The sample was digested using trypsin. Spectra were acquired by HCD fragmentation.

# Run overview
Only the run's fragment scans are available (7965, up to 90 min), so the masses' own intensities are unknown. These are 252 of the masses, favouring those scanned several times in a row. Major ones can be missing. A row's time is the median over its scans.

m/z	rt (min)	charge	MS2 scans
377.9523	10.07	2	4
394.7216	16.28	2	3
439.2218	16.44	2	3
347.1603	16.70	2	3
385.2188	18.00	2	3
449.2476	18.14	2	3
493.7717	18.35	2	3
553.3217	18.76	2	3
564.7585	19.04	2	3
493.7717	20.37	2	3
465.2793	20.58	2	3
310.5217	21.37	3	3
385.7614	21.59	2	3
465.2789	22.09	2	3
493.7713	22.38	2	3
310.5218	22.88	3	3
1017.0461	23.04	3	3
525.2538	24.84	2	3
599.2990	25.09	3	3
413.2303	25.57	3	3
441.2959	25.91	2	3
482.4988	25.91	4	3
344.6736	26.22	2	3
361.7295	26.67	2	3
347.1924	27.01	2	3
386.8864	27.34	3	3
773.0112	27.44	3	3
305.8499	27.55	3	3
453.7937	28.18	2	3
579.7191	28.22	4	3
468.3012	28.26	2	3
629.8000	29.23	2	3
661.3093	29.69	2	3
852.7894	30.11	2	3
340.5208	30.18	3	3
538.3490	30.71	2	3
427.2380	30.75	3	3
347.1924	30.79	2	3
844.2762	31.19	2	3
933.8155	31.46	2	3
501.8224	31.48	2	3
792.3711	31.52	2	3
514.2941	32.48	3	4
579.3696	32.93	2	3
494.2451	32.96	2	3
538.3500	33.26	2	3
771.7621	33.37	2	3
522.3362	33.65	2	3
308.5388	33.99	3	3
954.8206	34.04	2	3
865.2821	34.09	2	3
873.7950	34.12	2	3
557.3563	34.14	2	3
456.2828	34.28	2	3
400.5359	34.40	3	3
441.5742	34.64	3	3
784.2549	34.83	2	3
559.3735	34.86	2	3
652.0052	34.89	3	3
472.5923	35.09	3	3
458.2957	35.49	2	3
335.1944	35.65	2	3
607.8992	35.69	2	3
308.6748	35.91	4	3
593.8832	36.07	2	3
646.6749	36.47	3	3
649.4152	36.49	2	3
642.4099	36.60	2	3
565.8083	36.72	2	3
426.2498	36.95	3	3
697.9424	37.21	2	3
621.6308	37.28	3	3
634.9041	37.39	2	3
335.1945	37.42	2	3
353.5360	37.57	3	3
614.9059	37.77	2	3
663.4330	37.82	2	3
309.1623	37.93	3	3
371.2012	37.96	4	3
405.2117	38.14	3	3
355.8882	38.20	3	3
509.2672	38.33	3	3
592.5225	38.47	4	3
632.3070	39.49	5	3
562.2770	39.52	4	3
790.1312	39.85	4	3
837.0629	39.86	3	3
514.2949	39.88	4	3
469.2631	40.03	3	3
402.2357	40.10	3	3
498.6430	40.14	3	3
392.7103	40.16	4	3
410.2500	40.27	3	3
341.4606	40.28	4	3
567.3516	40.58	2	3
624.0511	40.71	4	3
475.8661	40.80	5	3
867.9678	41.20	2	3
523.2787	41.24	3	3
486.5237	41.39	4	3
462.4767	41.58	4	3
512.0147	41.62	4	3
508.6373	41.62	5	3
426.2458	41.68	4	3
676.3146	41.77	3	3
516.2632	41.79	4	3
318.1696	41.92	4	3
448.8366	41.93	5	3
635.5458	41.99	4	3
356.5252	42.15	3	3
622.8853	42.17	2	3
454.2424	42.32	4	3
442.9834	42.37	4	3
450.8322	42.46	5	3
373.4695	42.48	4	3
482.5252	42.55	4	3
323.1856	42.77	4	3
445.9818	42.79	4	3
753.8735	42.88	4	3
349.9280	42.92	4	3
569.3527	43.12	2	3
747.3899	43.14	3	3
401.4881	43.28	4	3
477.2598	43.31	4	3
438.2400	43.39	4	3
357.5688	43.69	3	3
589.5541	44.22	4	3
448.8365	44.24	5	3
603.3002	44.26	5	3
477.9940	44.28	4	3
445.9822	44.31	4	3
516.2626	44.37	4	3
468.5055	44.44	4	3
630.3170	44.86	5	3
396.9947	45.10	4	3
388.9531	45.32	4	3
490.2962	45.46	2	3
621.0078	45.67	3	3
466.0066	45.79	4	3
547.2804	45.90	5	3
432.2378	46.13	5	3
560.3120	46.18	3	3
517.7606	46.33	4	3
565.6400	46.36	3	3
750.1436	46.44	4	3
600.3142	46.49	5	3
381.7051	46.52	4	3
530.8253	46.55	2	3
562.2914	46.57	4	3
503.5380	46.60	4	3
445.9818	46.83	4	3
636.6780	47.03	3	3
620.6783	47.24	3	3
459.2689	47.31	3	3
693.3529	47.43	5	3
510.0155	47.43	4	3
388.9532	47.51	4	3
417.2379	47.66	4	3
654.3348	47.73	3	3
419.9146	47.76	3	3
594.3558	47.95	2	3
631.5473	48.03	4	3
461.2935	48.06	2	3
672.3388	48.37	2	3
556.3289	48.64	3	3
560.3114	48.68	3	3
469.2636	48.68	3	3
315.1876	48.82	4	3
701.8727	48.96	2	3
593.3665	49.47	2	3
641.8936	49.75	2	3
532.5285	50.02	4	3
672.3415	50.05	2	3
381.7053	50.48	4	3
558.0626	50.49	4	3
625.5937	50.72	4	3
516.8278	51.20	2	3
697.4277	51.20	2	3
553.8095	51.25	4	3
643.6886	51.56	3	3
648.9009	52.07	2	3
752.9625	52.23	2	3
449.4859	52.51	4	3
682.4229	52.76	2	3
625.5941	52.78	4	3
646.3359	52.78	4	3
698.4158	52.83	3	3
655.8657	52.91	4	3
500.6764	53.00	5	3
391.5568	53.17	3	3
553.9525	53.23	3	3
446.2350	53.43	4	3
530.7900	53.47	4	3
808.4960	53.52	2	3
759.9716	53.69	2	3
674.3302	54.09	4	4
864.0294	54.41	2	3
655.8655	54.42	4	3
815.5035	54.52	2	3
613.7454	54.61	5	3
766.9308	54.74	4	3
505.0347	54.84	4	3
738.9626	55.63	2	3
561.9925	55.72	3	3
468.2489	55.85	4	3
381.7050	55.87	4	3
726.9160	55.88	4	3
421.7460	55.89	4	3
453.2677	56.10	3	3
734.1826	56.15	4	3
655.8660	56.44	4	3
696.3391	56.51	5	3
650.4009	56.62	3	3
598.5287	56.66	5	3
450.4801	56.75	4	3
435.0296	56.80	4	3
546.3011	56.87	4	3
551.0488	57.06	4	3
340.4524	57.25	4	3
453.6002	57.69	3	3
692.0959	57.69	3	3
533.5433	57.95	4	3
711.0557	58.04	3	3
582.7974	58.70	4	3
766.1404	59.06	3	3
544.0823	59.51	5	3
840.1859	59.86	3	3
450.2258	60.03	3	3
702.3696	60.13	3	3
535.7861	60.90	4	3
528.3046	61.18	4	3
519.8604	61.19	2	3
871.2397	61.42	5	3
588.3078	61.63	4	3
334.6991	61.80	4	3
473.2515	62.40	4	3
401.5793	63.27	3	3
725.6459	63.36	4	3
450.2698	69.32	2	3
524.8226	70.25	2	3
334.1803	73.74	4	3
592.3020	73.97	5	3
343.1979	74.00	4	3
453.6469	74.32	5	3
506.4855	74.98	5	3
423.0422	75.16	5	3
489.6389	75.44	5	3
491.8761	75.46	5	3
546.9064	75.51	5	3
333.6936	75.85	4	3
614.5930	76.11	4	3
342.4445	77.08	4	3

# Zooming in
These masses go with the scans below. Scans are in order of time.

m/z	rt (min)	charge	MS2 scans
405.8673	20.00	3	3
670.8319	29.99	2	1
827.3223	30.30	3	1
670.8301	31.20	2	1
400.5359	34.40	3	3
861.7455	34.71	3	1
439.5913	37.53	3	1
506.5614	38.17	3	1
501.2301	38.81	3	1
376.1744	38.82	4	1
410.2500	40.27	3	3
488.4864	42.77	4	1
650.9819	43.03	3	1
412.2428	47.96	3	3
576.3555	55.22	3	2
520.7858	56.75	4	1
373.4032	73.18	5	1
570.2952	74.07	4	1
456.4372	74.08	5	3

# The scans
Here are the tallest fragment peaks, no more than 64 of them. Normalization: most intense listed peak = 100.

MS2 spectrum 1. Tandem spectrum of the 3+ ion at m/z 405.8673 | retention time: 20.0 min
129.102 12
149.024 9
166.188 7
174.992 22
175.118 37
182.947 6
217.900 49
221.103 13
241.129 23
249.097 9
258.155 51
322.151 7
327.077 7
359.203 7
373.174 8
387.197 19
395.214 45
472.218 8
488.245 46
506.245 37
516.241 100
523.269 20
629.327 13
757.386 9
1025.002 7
Peptide: TREEIQHM(+15.99)R
Confidence: firm, 99%
Ion assignments: 175.12 [y1], 241.13 [b2-NH3], 258.16 [b2], 322.15 [y2], 359.20 [a3], 387.20 [b3], 395.21 [y3-CH4SO], 488.25 [a4], 516.24 [b4], 523.27 [y4-CH4SO], 629.33 [b5], 757.39 [b6]

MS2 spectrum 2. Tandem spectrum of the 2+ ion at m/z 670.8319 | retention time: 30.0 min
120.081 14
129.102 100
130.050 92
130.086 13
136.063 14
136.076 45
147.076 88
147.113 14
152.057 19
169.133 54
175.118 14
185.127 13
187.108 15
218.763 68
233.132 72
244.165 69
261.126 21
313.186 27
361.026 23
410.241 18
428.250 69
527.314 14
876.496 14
Peptide: M[+15.9949]LCTYSVVPSPK
Confidence: good, 90%
Ion assignments: 129.10 [y1-H2O], 130.09 [y1-NH3], 136.08 [immonium Y], 147.11 [y1], 187.11 [internal SV], 233.13 [a2], 244.17 [y2], 261.13 [b2], 313.19 [y3-H2O], 410.24 [y4-H2O], 428.25 [y4], 527.31 [y5]

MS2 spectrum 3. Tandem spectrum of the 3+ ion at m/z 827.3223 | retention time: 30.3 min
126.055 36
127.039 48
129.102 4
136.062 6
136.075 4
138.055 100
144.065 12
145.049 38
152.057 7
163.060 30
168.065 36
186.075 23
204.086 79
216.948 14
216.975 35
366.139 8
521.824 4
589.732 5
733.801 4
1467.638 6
Peptide: none found

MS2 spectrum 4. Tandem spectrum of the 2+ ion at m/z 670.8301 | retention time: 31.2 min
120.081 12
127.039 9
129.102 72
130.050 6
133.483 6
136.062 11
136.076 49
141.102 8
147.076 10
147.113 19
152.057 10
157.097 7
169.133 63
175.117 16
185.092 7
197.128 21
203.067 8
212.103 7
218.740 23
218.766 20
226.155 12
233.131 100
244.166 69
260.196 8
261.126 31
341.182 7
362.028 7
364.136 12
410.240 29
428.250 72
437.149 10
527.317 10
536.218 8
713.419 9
Same precursor as scan 2. Recurring here: that scan's b2, y1, y2, y4 and y5.
Peptide: M[+15.9949]LCTYSVVPSPK
Confidence: good, 90%
Ion assignments: 129.10 [y1-H2O], 136.08 [immonium Y], 147.11 [y1], 157.10 [internal PS-CO], 185.09 [internal PS], 197.13 [b2-CH4SO], 226.16 [y2-H2O], 233.13 [a2], 244.17 [y2], 261.13 [b2], 364.14 [b3], 410.24 [y4-H2O], 428.25 [y4], 527.32 [y5], 713.42 [y7]

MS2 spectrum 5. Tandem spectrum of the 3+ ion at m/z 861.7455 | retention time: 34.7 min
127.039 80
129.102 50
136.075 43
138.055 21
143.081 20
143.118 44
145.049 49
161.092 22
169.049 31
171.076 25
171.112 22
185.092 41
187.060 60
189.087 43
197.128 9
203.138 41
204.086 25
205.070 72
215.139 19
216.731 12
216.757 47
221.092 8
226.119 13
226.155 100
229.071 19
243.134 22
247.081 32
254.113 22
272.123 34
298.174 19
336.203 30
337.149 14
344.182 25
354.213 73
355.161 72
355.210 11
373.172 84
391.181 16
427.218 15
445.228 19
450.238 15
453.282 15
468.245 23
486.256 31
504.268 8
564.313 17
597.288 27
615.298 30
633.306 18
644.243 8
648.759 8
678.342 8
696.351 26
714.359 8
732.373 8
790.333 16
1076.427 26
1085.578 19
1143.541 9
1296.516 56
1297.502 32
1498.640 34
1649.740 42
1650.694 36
Peptide: STTTIEVPKQPPEEEAHGGGDYGLA
Confidence: good, 90%
Ion assignments: 136.08 [immonium Y], 161.09 [a2], 171.08 [b2-H2O], 189.09 [b2], 203.14 [y2], 272.12 [b3-H2O], 344.18 [internal TIE], 354.21 [internal PKQ], 373.17 [b4-H2O], 391.18 [b4], 445.23 [internal TTIE], 453.28 [internal VPKQ], 486.26 [b5-H2O], 504.27 [b5], 615.30 [b6-H2O], 633.31 [b6], 696.35 [b13-NH3(2+)], 714.36 [b7-H2O], 732.37 [b7], 1085.58 [b10], 1498.64 [y15]

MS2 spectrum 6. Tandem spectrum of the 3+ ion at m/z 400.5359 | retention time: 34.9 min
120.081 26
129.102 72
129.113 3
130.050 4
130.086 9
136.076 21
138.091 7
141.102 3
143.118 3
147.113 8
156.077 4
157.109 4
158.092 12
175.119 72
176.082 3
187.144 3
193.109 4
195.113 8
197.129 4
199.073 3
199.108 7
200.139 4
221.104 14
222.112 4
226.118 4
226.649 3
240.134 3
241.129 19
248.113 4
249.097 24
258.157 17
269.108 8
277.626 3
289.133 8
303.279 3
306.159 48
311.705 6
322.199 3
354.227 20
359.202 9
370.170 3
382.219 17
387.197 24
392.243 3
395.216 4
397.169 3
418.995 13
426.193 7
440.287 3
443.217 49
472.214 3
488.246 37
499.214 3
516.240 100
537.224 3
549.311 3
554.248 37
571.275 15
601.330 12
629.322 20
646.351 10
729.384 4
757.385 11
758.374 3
Relative to scan 1, this peptide measures about 15.99 Da lighter. Shared peaks include that scan's b2, b3, b4, b5, b6 and y1. Moved by the same mass: scan 1's y2 to 306.16.
Peptide: TREEIQHMR
Confidence: firm, 99%
Ion assignments: 129.11 [immonium R], 157.11 [y1-H2O], 158.09 [y1-NH3], 175.12 [y1], 222.11 [y3(2+)], 241.13 [b2-NH3], 258.16 [b2], 269.11 [internal HM], 277.63 [y4-NH3(2+)], 289.13 [y2-NH3], 306.16 [y2], 359.20 [a3], 370.17 [b3-NH3], 387.20 [b3], 426.19 [y3-NH3], 443.22 [y3], 488.25 [a4], 499.21 [b4-NH3], 516.24 [b4], 554.25 [y4-NH3], 571.28 [y4], 601.33 [a5], 629.32 [b5], 729.38 [a6], 757.39 [b6]

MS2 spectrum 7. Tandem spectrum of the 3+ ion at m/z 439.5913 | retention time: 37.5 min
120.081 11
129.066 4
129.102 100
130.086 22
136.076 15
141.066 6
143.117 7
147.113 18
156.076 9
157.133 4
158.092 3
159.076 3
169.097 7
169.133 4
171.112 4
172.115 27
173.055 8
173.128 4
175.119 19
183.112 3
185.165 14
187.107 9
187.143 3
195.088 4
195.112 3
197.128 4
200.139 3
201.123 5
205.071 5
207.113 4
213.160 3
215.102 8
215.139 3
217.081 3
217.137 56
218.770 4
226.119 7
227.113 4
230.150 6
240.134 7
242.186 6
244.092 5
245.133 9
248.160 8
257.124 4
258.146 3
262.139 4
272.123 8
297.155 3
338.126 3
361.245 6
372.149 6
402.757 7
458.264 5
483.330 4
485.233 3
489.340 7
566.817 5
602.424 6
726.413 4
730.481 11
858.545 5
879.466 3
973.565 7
Peptide: MLVDGAGAIKLTK
Confidence: firm, 99%
Ion assignments: 129.10 [y1-H2O], 130.09 [y1-NH3], 147.11 [y1], 217.14 [a2], 230.15 [y2-H2O], 244.09 [internal DGA], 245.13 [b2], 248.16 [y2], 257.12 [internal GAGA], 272.12 [internal VDG], 361.25 [y3], 489.34 [y4], 602.42 [y5], 730.48 [y7], 858.55 [y9], 973.57 [y10]

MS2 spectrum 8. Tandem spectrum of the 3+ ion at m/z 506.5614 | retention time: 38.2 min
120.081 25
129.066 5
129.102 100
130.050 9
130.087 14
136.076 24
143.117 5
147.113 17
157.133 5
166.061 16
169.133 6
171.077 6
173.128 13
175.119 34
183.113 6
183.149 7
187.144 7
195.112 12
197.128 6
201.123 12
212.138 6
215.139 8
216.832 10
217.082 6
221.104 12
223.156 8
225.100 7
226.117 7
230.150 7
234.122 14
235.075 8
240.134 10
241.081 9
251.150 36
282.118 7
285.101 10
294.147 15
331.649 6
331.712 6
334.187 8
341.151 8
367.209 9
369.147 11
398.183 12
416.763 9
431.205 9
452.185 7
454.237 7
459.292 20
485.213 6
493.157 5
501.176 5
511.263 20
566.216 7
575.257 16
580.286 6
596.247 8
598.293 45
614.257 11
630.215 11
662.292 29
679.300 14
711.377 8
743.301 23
Peptide: IHM(+15.99)SEELSGSHM(+15.99)K
Confidence: firm, 99%
Ion assignments: 129.10 [y1-H2O], 130.09 [y1-NH3], 147.11 [y1], 223.16 [a2], 230.15 [y2-CH4SO], 251.15 [b2], 282.12 [internal GSH], 294.15 [y2], 331.65 [y6(2+)], 334.19 [b3-CH4SO], 367.21 [y3-CH4SO], 398.18 [b3], 431.21 [y3], 454.24 [y4-CH4SO], 485.21 [b4], 493.16 [internal M(+15.99)SEE], 501.18 [internal HM(+15.99)SE], 511.26 [y5-CH4SO], 575.26 [y5], 596.25 [b5-H2O], 598.29 [y6-CH4SO], 614.26 [b5], 662.29 [y6], 679.30 [b6-CH4SO], 711.38 [y7-CH4SO], 743.30 [b6]

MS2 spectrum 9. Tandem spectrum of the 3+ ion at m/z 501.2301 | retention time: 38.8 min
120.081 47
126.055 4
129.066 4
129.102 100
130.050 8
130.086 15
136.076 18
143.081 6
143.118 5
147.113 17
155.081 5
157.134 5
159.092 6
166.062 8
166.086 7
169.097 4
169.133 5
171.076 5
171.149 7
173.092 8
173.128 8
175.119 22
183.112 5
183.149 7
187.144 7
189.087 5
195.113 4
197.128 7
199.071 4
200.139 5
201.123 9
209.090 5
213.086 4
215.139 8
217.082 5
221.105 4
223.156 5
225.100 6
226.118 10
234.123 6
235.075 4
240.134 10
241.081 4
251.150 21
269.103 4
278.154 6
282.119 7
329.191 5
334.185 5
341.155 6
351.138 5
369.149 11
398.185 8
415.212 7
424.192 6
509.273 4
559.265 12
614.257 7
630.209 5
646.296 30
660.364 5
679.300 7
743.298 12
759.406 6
Against scan 8, this peptide measures about 15.99 Da lighter. Shared peaks include scan 8's b2, b3, b5, b6 and y1. Moved by the same mass: scan 8's y2 to 278.15, y3 to 415.21, y5 to 559.27, y6 to 646.30.
Peptide: IHM(+15.99)SEELSGSHMK
Confidence: firm, 99%
Ion assignments: 129.10 [y1-H2O], 130.09 [y1-NH3], 147.11 [y1], 223.16 [a2], 251.15 [b2], 278.15 [y2], 282.12 [internal GSH], 334.19 [b3-CH4SO], 369.15 [internal SGSH], 398.19 [b3], 415.21 [y3], 559.27 [y5], 614.26 [b5], 646.30 [y6], 679.30 [b6-CH4SO], 743.30 [b6]

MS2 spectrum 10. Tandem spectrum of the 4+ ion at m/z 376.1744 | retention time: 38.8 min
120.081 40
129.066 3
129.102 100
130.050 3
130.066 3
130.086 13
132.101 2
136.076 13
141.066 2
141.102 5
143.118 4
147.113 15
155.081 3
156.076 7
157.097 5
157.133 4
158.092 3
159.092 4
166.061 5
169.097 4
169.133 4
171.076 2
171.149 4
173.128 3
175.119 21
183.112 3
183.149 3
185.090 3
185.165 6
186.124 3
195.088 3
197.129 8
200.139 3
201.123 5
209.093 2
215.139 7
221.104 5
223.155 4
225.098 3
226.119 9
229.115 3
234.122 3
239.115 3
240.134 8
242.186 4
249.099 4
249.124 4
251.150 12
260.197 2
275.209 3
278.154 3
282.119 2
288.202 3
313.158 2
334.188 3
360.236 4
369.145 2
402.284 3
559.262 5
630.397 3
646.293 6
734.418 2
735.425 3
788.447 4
Same neutral mass as scan 9, in a different charge state and at about the same time. Shared peaks include that scan's b2, y1, y2, y5 and y6.
Peptide: IHM(+15.99)SEELSGSHMK
Confidence: good, 90%
Ion assignments: 129.10 [y1-H2O], 130.09 [y1-NH3], 147.11 [y1], 223.16 [a2], 251.15 [b2], 278.15 [y2], 334.19 [b3-CH4SO], 559.26 [y5], 646.29 [y6]

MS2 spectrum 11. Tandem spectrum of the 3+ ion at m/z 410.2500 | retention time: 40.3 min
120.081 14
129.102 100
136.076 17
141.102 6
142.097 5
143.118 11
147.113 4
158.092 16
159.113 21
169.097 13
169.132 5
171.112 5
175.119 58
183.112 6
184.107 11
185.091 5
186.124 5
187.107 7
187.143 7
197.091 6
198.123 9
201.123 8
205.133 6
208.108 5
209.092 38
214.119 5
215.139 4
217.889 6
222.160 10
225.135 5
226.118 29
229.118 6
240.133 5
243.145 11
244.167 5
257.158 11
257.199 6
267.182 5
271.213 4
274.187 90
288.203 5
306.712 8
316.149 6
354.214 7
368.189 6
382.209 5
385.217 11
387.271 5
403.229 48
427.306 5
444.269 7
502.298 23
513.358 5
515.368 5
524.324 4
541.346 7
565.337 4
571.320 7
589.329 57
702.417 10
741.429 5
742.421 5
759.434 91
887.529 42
Peptide: VNKKGISVEVR
Confidence: firm, 99%
Ion assignments: 143.12 [internal GI-CO], 158.09 [y1-NH3], 159.11 [internal SV-CO], 169.10 [internal SV-H2O], 171.11 [internal GI], 175.12 [y1], 183.11 [internal IS-H2O], 186.12 [a2], 187.11 [internal SV], 197.09 [b2-NH3], 201.12 [internal IS], 214.12 [b2], 229.12 [internal VE], 243.15 [internal NK], 257.16 [y2-NH3], 274.19 [y2], 316.15 [internal SVE], 385.22 [y3-H2O], 403.23 [y3], 444.27 [y8(2+)], 502.30 [y4], 565.34 [y10(2+)], 571.32 [y5-H2O], 589.33 [y5], 702.42 [y6], 741.43 [y7-H2O], 759.43 [y7], 887.53 [y8]

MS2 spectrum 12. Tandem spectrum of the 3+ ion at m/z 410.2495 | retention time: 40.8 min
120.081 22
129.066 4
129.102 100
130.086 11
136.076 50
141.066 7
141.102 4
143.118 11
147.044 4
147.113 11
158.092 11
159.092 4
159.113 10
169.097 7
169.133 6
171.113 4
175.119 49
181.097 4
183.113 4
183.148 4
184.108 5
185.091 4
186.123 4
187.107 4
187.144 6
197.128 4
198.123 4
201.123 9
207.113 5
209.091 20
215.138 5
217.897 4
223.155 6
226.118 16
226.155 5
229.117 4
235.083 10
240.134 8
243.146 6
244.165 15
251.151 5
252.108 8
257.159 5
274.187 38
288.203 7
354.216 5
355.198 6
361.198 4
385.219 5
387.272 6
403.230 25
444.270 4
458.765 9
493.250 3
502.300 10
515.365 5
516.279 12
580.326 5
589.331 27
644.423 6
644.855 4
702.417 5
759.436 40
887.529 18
Same precursor as scan 11. The peaks in common include scan 11's y2, y3, y4, y5, y6, y7, y8 and y8(2+).
Peptide: VNKKGISVEVR
Confidence: firm, 99%
Ion assignments: 158.09 [y1-NH3], 175.12 [y1], 186.12 [a2], 257.16 [y2-NH3], 274.19 [y2], 385.22 [y3-H2O], 403.23 [y3], 444.27 [y8(2+)], 502.30 [y4], 589.33 [y5], 702.42 [y6], 759.44 [y7], 887.53 [y8]

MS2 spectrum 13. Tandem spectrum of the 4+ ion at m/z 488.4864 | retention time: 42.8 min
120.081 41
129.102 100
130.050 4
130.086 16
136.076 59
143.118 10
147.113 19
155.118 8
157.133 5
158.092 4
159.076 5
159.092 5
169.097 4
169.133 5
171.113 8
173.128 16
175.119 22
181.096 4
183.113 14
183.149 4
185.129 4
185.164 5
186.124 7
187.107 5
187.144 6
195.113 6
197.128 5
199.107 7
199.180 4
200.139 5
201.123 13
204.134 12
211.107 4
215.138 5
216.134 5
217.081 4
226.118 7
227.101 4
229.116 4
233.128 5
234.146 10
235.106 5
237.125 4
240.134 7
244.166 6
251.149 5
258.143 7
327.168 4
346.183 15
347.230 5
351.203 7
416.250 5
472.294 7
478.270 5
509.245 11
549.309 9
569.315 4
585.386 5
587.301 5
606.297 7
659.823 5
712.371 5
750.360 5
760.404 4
Peptide: M(+15.99)TVDGLEKERDFYFGK
Confidence: good, 90%
Alternative assignments: KAVAEREENEGMEMISK (speculative, 5%)
Ion assignments, taking the likeliest candidate: 120.08 [immonium F], 129.10 [y1-H2O], 130.09 [y1-NH3], 136.08 [immonium Y], 147.11 [y1], 186.12 [y2-H2O], 187.11 [y2-NH3], 204.13 [y2], 351.20 [y3], 659.82 [y10(2+)]

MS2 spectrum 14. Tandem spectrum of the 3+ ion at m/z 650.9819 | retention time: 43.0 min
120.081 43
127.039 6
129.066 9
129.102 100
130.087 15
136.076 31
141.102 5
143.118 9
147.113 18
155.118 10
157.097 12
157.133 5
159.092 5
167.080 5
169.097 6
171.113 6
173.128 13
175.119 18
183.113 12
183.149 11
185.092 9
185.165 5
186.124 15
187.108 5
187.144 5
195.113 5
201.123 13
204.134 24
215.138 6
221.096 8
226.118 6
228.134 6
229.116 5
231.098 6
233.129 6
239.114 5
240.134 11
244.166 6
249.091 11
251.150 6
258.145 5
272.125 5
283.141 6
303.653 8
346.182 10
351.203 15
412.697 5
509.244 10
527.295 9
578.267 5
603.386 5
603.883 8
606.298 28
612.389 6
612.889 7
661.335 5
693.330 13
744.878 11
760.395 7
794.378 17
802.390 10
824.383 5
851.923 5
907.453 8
Same neutral mass as scan 13, at another charge and at about the same time. The peaks in common include scan 13's y1, y2 and y3.
Peptide: M(+15.99)TVDGLEKERDFYFGK
Confidence: good, 90%
Ion assignments: 120.08 [immonium F], 129.10 [y1-H2O], 130.09 [y1-NH3], 136.08 [immonium Y], 147.11 [y1], 185.09 [b2-CH4SO], 186.12 [y2-H2O], 187.11 [y2-NH3], 204.13 [y2], 221.10 [a2], 249.09 [b2], 272.13 [internal VDG], 351.20 [y3], 661.34 [y5], 744.88 [y12(2+)], 802.39 [y13(2+)], 851.92 [y14(2+)]

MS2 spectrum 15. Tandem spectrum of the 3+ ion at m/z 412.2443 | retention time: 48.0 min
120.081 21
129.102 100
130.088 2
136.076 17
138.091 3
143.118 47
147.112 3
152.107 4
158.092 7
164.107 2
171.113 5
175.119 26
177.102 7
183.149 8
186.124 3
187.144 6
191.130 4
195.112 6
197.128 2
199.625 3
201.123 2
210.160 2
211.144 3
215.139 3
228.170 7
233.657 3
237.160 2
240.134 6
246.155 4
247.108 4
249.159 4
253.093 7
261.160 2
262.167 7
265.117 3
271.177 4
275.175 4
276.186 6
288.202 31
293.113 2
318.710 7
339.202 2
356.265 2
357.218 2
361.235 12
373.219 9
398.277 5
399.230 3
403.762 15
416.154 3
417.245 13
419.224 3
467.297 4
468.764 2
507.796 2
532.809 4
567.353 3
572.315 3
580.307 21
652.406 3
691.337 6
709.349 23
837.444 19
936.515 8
Peptide: GLKVKEYELR
Confidence: firm, 99%
Ion assignments: 136.08 [immonium Y], 143.12 [a2], 158.09 [y1-NH3], 171.11 [b2], 175.12 [y1], 191.13 [b4-NH3(2+)], 228.17 [internal KV], 265.12 [internal EY-CO], 271.18 [y2-NH3], 288.20 [y2], 293.11 [internal EY], 356.27 [internal KVK], 398.28 [b4], 399.23 [y3-H2O], 417.25 [y3], 419.22 [y6(2+)], 468.76 [y7(2+)], 532.81 [y8(2+)], 580.31 [y4], 691.34 [y5-H2O], 709.35 [y5], 837.44 [y6], 936.52 [y7]

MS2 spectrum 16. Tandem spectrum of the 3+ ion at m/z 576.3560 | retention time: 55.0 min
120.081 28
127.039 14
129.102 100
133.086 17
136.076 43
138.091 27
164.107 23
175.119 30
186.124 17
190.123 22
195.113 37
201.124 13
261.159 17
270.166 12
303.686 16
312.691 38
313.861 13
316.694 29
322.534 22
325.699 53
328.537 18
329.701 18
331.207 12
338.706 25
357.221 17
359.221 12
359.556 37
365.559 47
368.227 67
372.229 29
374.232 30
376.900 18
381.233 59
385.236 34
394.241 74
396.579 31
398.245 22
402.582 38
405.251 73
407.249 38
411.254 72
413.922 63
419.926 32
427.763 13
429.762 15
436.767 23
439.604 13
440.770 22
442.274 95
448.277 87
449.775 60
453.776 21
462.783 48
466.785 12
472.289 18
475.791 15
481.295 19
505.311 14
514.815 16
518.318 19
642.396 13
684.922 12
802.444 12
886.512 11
Peptide: no confident match

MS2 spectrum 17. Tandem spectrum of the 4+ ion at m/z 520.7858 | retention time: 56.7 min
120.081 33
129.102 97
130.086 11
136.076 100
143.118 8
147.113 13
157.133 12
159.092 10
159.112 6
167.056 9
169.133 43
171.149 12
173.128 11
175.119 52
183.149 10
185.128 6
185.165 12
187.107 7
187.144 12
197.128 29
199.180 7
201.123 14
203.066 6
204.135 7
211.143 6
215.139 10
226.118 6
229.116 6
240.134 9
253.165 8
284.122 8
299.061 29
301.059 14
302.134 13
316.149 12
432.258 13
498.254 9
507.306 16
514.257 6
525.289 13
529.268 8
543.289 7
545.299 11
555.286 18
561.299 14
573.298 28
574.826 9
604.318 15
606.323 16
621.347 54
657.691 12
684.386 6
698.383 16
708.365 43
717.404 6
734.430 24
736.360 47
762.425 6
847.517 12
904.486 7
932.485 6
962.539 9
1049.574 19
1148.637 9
Peptide: LRDTSYPVVSDLINGFKR
Confidence: firm, 99%
Ion assignments: 120.08 [immonium F], 136.08 [immonium Y], 159.11 [internal VS-CO], 169.13 [internal PV-CO], 175.12 [y1], 187.11 [internal VS], 197.13 [internal PV], 201.12 [internal DL-CO], 203.07 [internal SD], 229.12 [internal DL], 253.17 [b2-NH3], 284.12 [internal VSD-H2O], 302.13 [internal VSD], 316.15 [internal SDL], 498.25 [internal PVVSD], 507.31 [y4], 525.29 [y9(2+)], 555.29 [b5-H2O], 573.30 [b5], 574.83 [y10(2+)], 604.32 [y16(3+)], 621.35 [y5], 708.37 [a6], 717.40 [y6-NH3], 734.43 [y6], 736.36 [b6], 847.52 [y7], 904.49 [a8], 932.49 [b8], 962.54 [y8], 1049.57 [y9], 1148.64 [y10]

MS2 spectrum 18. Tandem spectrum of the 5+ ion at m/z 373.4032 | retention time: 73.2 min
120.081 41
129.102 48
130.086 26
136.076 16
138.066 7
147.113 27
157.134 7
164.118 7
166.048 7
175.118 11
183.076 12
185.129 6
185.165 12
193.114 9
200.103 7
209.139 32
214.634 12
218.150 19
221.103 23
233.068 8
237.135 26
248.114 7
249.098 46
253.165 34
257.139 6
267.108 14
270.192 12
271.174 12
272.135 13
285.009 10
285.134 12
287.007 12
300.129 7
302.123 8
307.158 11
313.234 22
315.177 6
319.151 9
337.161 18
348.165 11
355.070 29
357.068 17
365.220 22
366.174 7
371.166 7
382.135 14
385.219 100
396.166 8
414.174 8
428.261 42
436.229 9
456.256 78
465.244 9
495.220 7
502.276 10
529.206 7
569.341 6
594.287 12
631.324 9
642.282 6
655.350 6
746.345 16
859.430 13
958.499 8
Peptide: LRDALAQHVIDEHFAK
Confidence: firm, 99%
Ion assignments: 120.08 [immonium F], 129.10 [y1-H2O], 130.09 [y1-NH3], 147.11 [y1], 157.13 [internal AL-CO], 185.13 [internal AL], 193.11 [b3(2+)], 200.10 [internal AQ], 209.14 [internal HV-CO], 218.15 [y2], 237.14 [internal HV], 249.10 [internal EH-H2O], 253.17 [b2-NH3], 257.14 [internal HF-CO], 267.11 [internal EH], 270.19 [b2], 272.14 [internal RD], 285.13 [internal HF], 307.16 [y5-H2O(2+)], 337.16 [internal AQH], 365.22 [y3], 382.14 [internal DEH], 385.22 [b3], 396.17 [internal EHF-H2O], 414.17 [internal EHF], 428.26 [a4], 436.23 [internal AQHV], 456.26 [b4], 465.24 [internal HVID], 495.22 [internal IDEH], 502.28 [y4], 529.21 [internal DEHF], 569.34 [b5], 631.32 [y5], 746.35 [y6], 859.43 [y7], 958.50 [y8]

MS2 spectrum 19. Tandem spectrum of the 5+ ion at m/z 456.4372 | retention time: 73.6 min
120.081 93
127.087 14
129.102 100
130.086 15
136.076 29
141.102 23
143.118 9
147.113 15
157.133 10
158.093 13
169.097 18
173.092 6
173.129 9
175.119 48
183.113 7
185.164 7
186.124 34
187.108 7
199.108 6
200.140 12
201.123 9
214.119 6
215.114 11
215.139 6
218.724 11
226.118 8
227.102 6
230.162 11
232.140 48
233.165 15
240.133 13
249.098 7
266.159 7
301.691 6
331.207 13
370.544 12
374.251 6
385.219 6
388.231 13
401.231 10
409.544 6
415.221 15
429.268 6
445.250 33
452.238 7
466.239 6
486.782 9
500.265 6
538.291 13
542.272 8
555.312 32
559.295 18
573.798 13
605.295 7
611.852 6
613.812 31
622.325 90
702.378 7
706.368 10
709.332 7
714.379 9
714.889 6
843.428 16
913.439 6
Peptide: NVNEHKEAIPFRHFNGGVGR
Confidence: firm, 99%
Ion assignments: 120.08 [immonium F], 158.09 [y1-NH3], 175.12 [y1], 186.12 [a2], 214.12 [b2], 215.11 [y2-NH3], 232.14 [y2], 266.16 [internal HK], 331.21 [y3], 388.23 [y4], 401.23 [internal PFR], 415.22 [y11(3+)], 445.25 [y5], 466.24 [internal HKEA], 500.27 [y9(2+)], 538.29 [internal PFRH], 542.27 [y6-NH3], 559.30 [y6], 573.80 [y10(2+)], 613.81 [y11-NH3(2+)], 622.33 [y11(2+)], 706.37 [y7], 714.38 [y13(2+)], 843.43 [y8]

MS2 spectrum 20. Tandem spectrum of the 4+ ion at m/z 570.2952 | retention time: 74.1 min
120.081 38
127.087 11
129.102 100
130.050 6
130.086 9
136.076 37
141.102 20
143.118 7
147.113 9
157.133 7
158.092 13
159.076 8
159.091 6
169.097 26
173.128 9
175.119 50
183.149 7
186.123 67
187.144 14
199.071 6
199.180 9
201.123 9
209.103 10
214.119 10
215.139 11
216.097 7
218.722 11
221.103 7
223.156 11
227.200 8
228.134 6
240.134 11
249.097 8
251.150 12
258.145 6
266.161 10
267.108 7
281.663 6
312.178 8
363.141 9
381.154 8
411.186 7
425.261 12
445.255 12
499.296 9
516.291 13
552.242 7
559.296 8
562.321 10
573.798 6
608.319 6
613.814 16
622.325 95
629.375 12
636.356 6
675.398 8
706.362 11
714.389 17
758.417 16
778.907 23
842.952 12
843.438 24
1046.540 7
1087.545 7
Same neutral mass as scan 19, in a different charge state and at about the same time. Shared peaks include scan 19's b2, y1, y5, y6, y7, y10(2+), y11(2+) and y13(2+).
Peptide: NVNEHKEAIPFRHFNGGVGR
Confidence: firm, 99%
Ion assignments: 120.08 [immonium F], 158.09 [y1-NH3], 175.12 [y1], 186.12 [a2], 214.12 [b2], 240.13 [internal KE-H2O], 249.10 [internal EH-H2O], 258.15 [internal KE], 266.16 [internal HK], 267.11 [internal EH], 363.14 [internal NEH-H2O], 381.15 [internal NEH], 445.26 [y5], 559.30 [y6], 573.80 [y10(2+)], 613.81 [y11-NH3(2+)], 622.33 [y11(2+)], 706.36 [y7], 714.39 [y13(2+)], 778.91 [y14(2+)], 842.95 [y15(2+)]

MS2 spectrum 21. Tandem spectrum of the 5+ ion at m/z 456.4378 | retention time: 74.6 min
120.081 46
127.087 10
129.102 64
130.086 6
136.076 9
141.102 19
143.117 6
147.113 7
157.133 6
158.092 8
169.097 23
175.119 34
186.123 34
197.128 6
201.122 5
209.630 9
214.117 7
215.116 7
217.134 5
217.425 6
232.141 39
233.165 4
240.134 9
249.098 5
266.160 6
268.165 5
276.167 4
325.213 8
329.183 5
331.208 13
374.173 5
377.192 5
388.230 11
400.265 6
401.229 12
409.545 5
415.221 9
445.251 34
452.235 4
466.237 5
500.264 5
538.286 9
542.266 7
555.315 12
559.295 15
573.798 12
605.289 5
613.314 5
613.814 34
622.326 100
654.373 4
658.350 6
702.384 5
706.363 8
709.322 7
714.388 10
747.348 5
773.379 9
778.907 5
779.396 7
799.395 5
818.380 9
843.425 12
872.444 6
The same neutral mass as scan 20, at another charge. Recurring here: that scan's y1, y5, y6, y7, y10(2+), y11(2+), y13(2+) and y14(2+).
Peptide: NVNEHKEAIPFRHFNGGVGR
Confidence: firm, 99%
Ion assignments: 120.08 [immonium F], 158.09 [y1-NH3], 175.12 [y1], 186.12 [a2], 214.12 [b2], 215.12 [y2-NH3], 232.14 [y2], 266.16 [internal HK], 329.18 [internal KEA], 331.21 [y3], 388.23 [y4], 401.23 [internal PFR], 415.22 [y11(3+)], 445.25 [y5], 500.26 [y9(2+)], 538.29 [internal PFRH], 542.27 [y6-NH3], 559.30 [y6], 573.80 [y10(2+)], 613.81 [y11-NH3(2+)], 622.33 [y11(2+)], 706.36 [y7], 714.39 [y13(2+)], 778.91 [y14(2+)], 799.40 [internal PFRHFN], 843.43 [y8]

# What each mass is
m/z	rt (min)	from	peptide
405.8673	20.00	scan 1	TREEIQHM(+15.99)R
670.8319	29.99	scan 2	M[+15.9949]LCTYSVVPSPK
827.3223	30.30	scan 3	unlabelled
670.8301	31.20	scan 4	M[+15.9949]LCTYSVVPSPK
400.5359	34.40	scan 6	TREEIQHMR
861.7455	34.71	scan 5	STTTIEVPKQPPEEEAHGGGDYGLA
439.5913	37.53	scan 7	MLVDGAGAIKLTK
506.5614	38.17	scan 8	IHM(+15.99)SEELSGSHM(+15.99)K
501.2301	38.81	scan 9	IHM(+15.99)SEELSGSHMK
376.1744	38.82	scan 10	IHM(+15.99)SEELSGSHMK
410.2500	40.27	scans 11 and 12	VNKKGISVEVR
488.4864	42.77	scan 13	M(+15.99)TVDGLEKERDFYFGK
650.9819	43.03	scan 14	M(+15.99)TVDGLEKERDFYFGK
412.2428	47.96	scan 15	GLKVKEYELR
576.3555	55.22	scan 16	unlabelled
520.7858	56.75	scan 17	LRDTSYPVVSDLINGFKR
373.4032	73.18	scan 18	LRDALAQHVIDEHFAK
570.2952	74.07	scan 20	NVNEHKEAIPFRHFNGGVGR
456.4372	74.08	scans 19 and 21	NVNEHKEAIPFRHFNGGVGR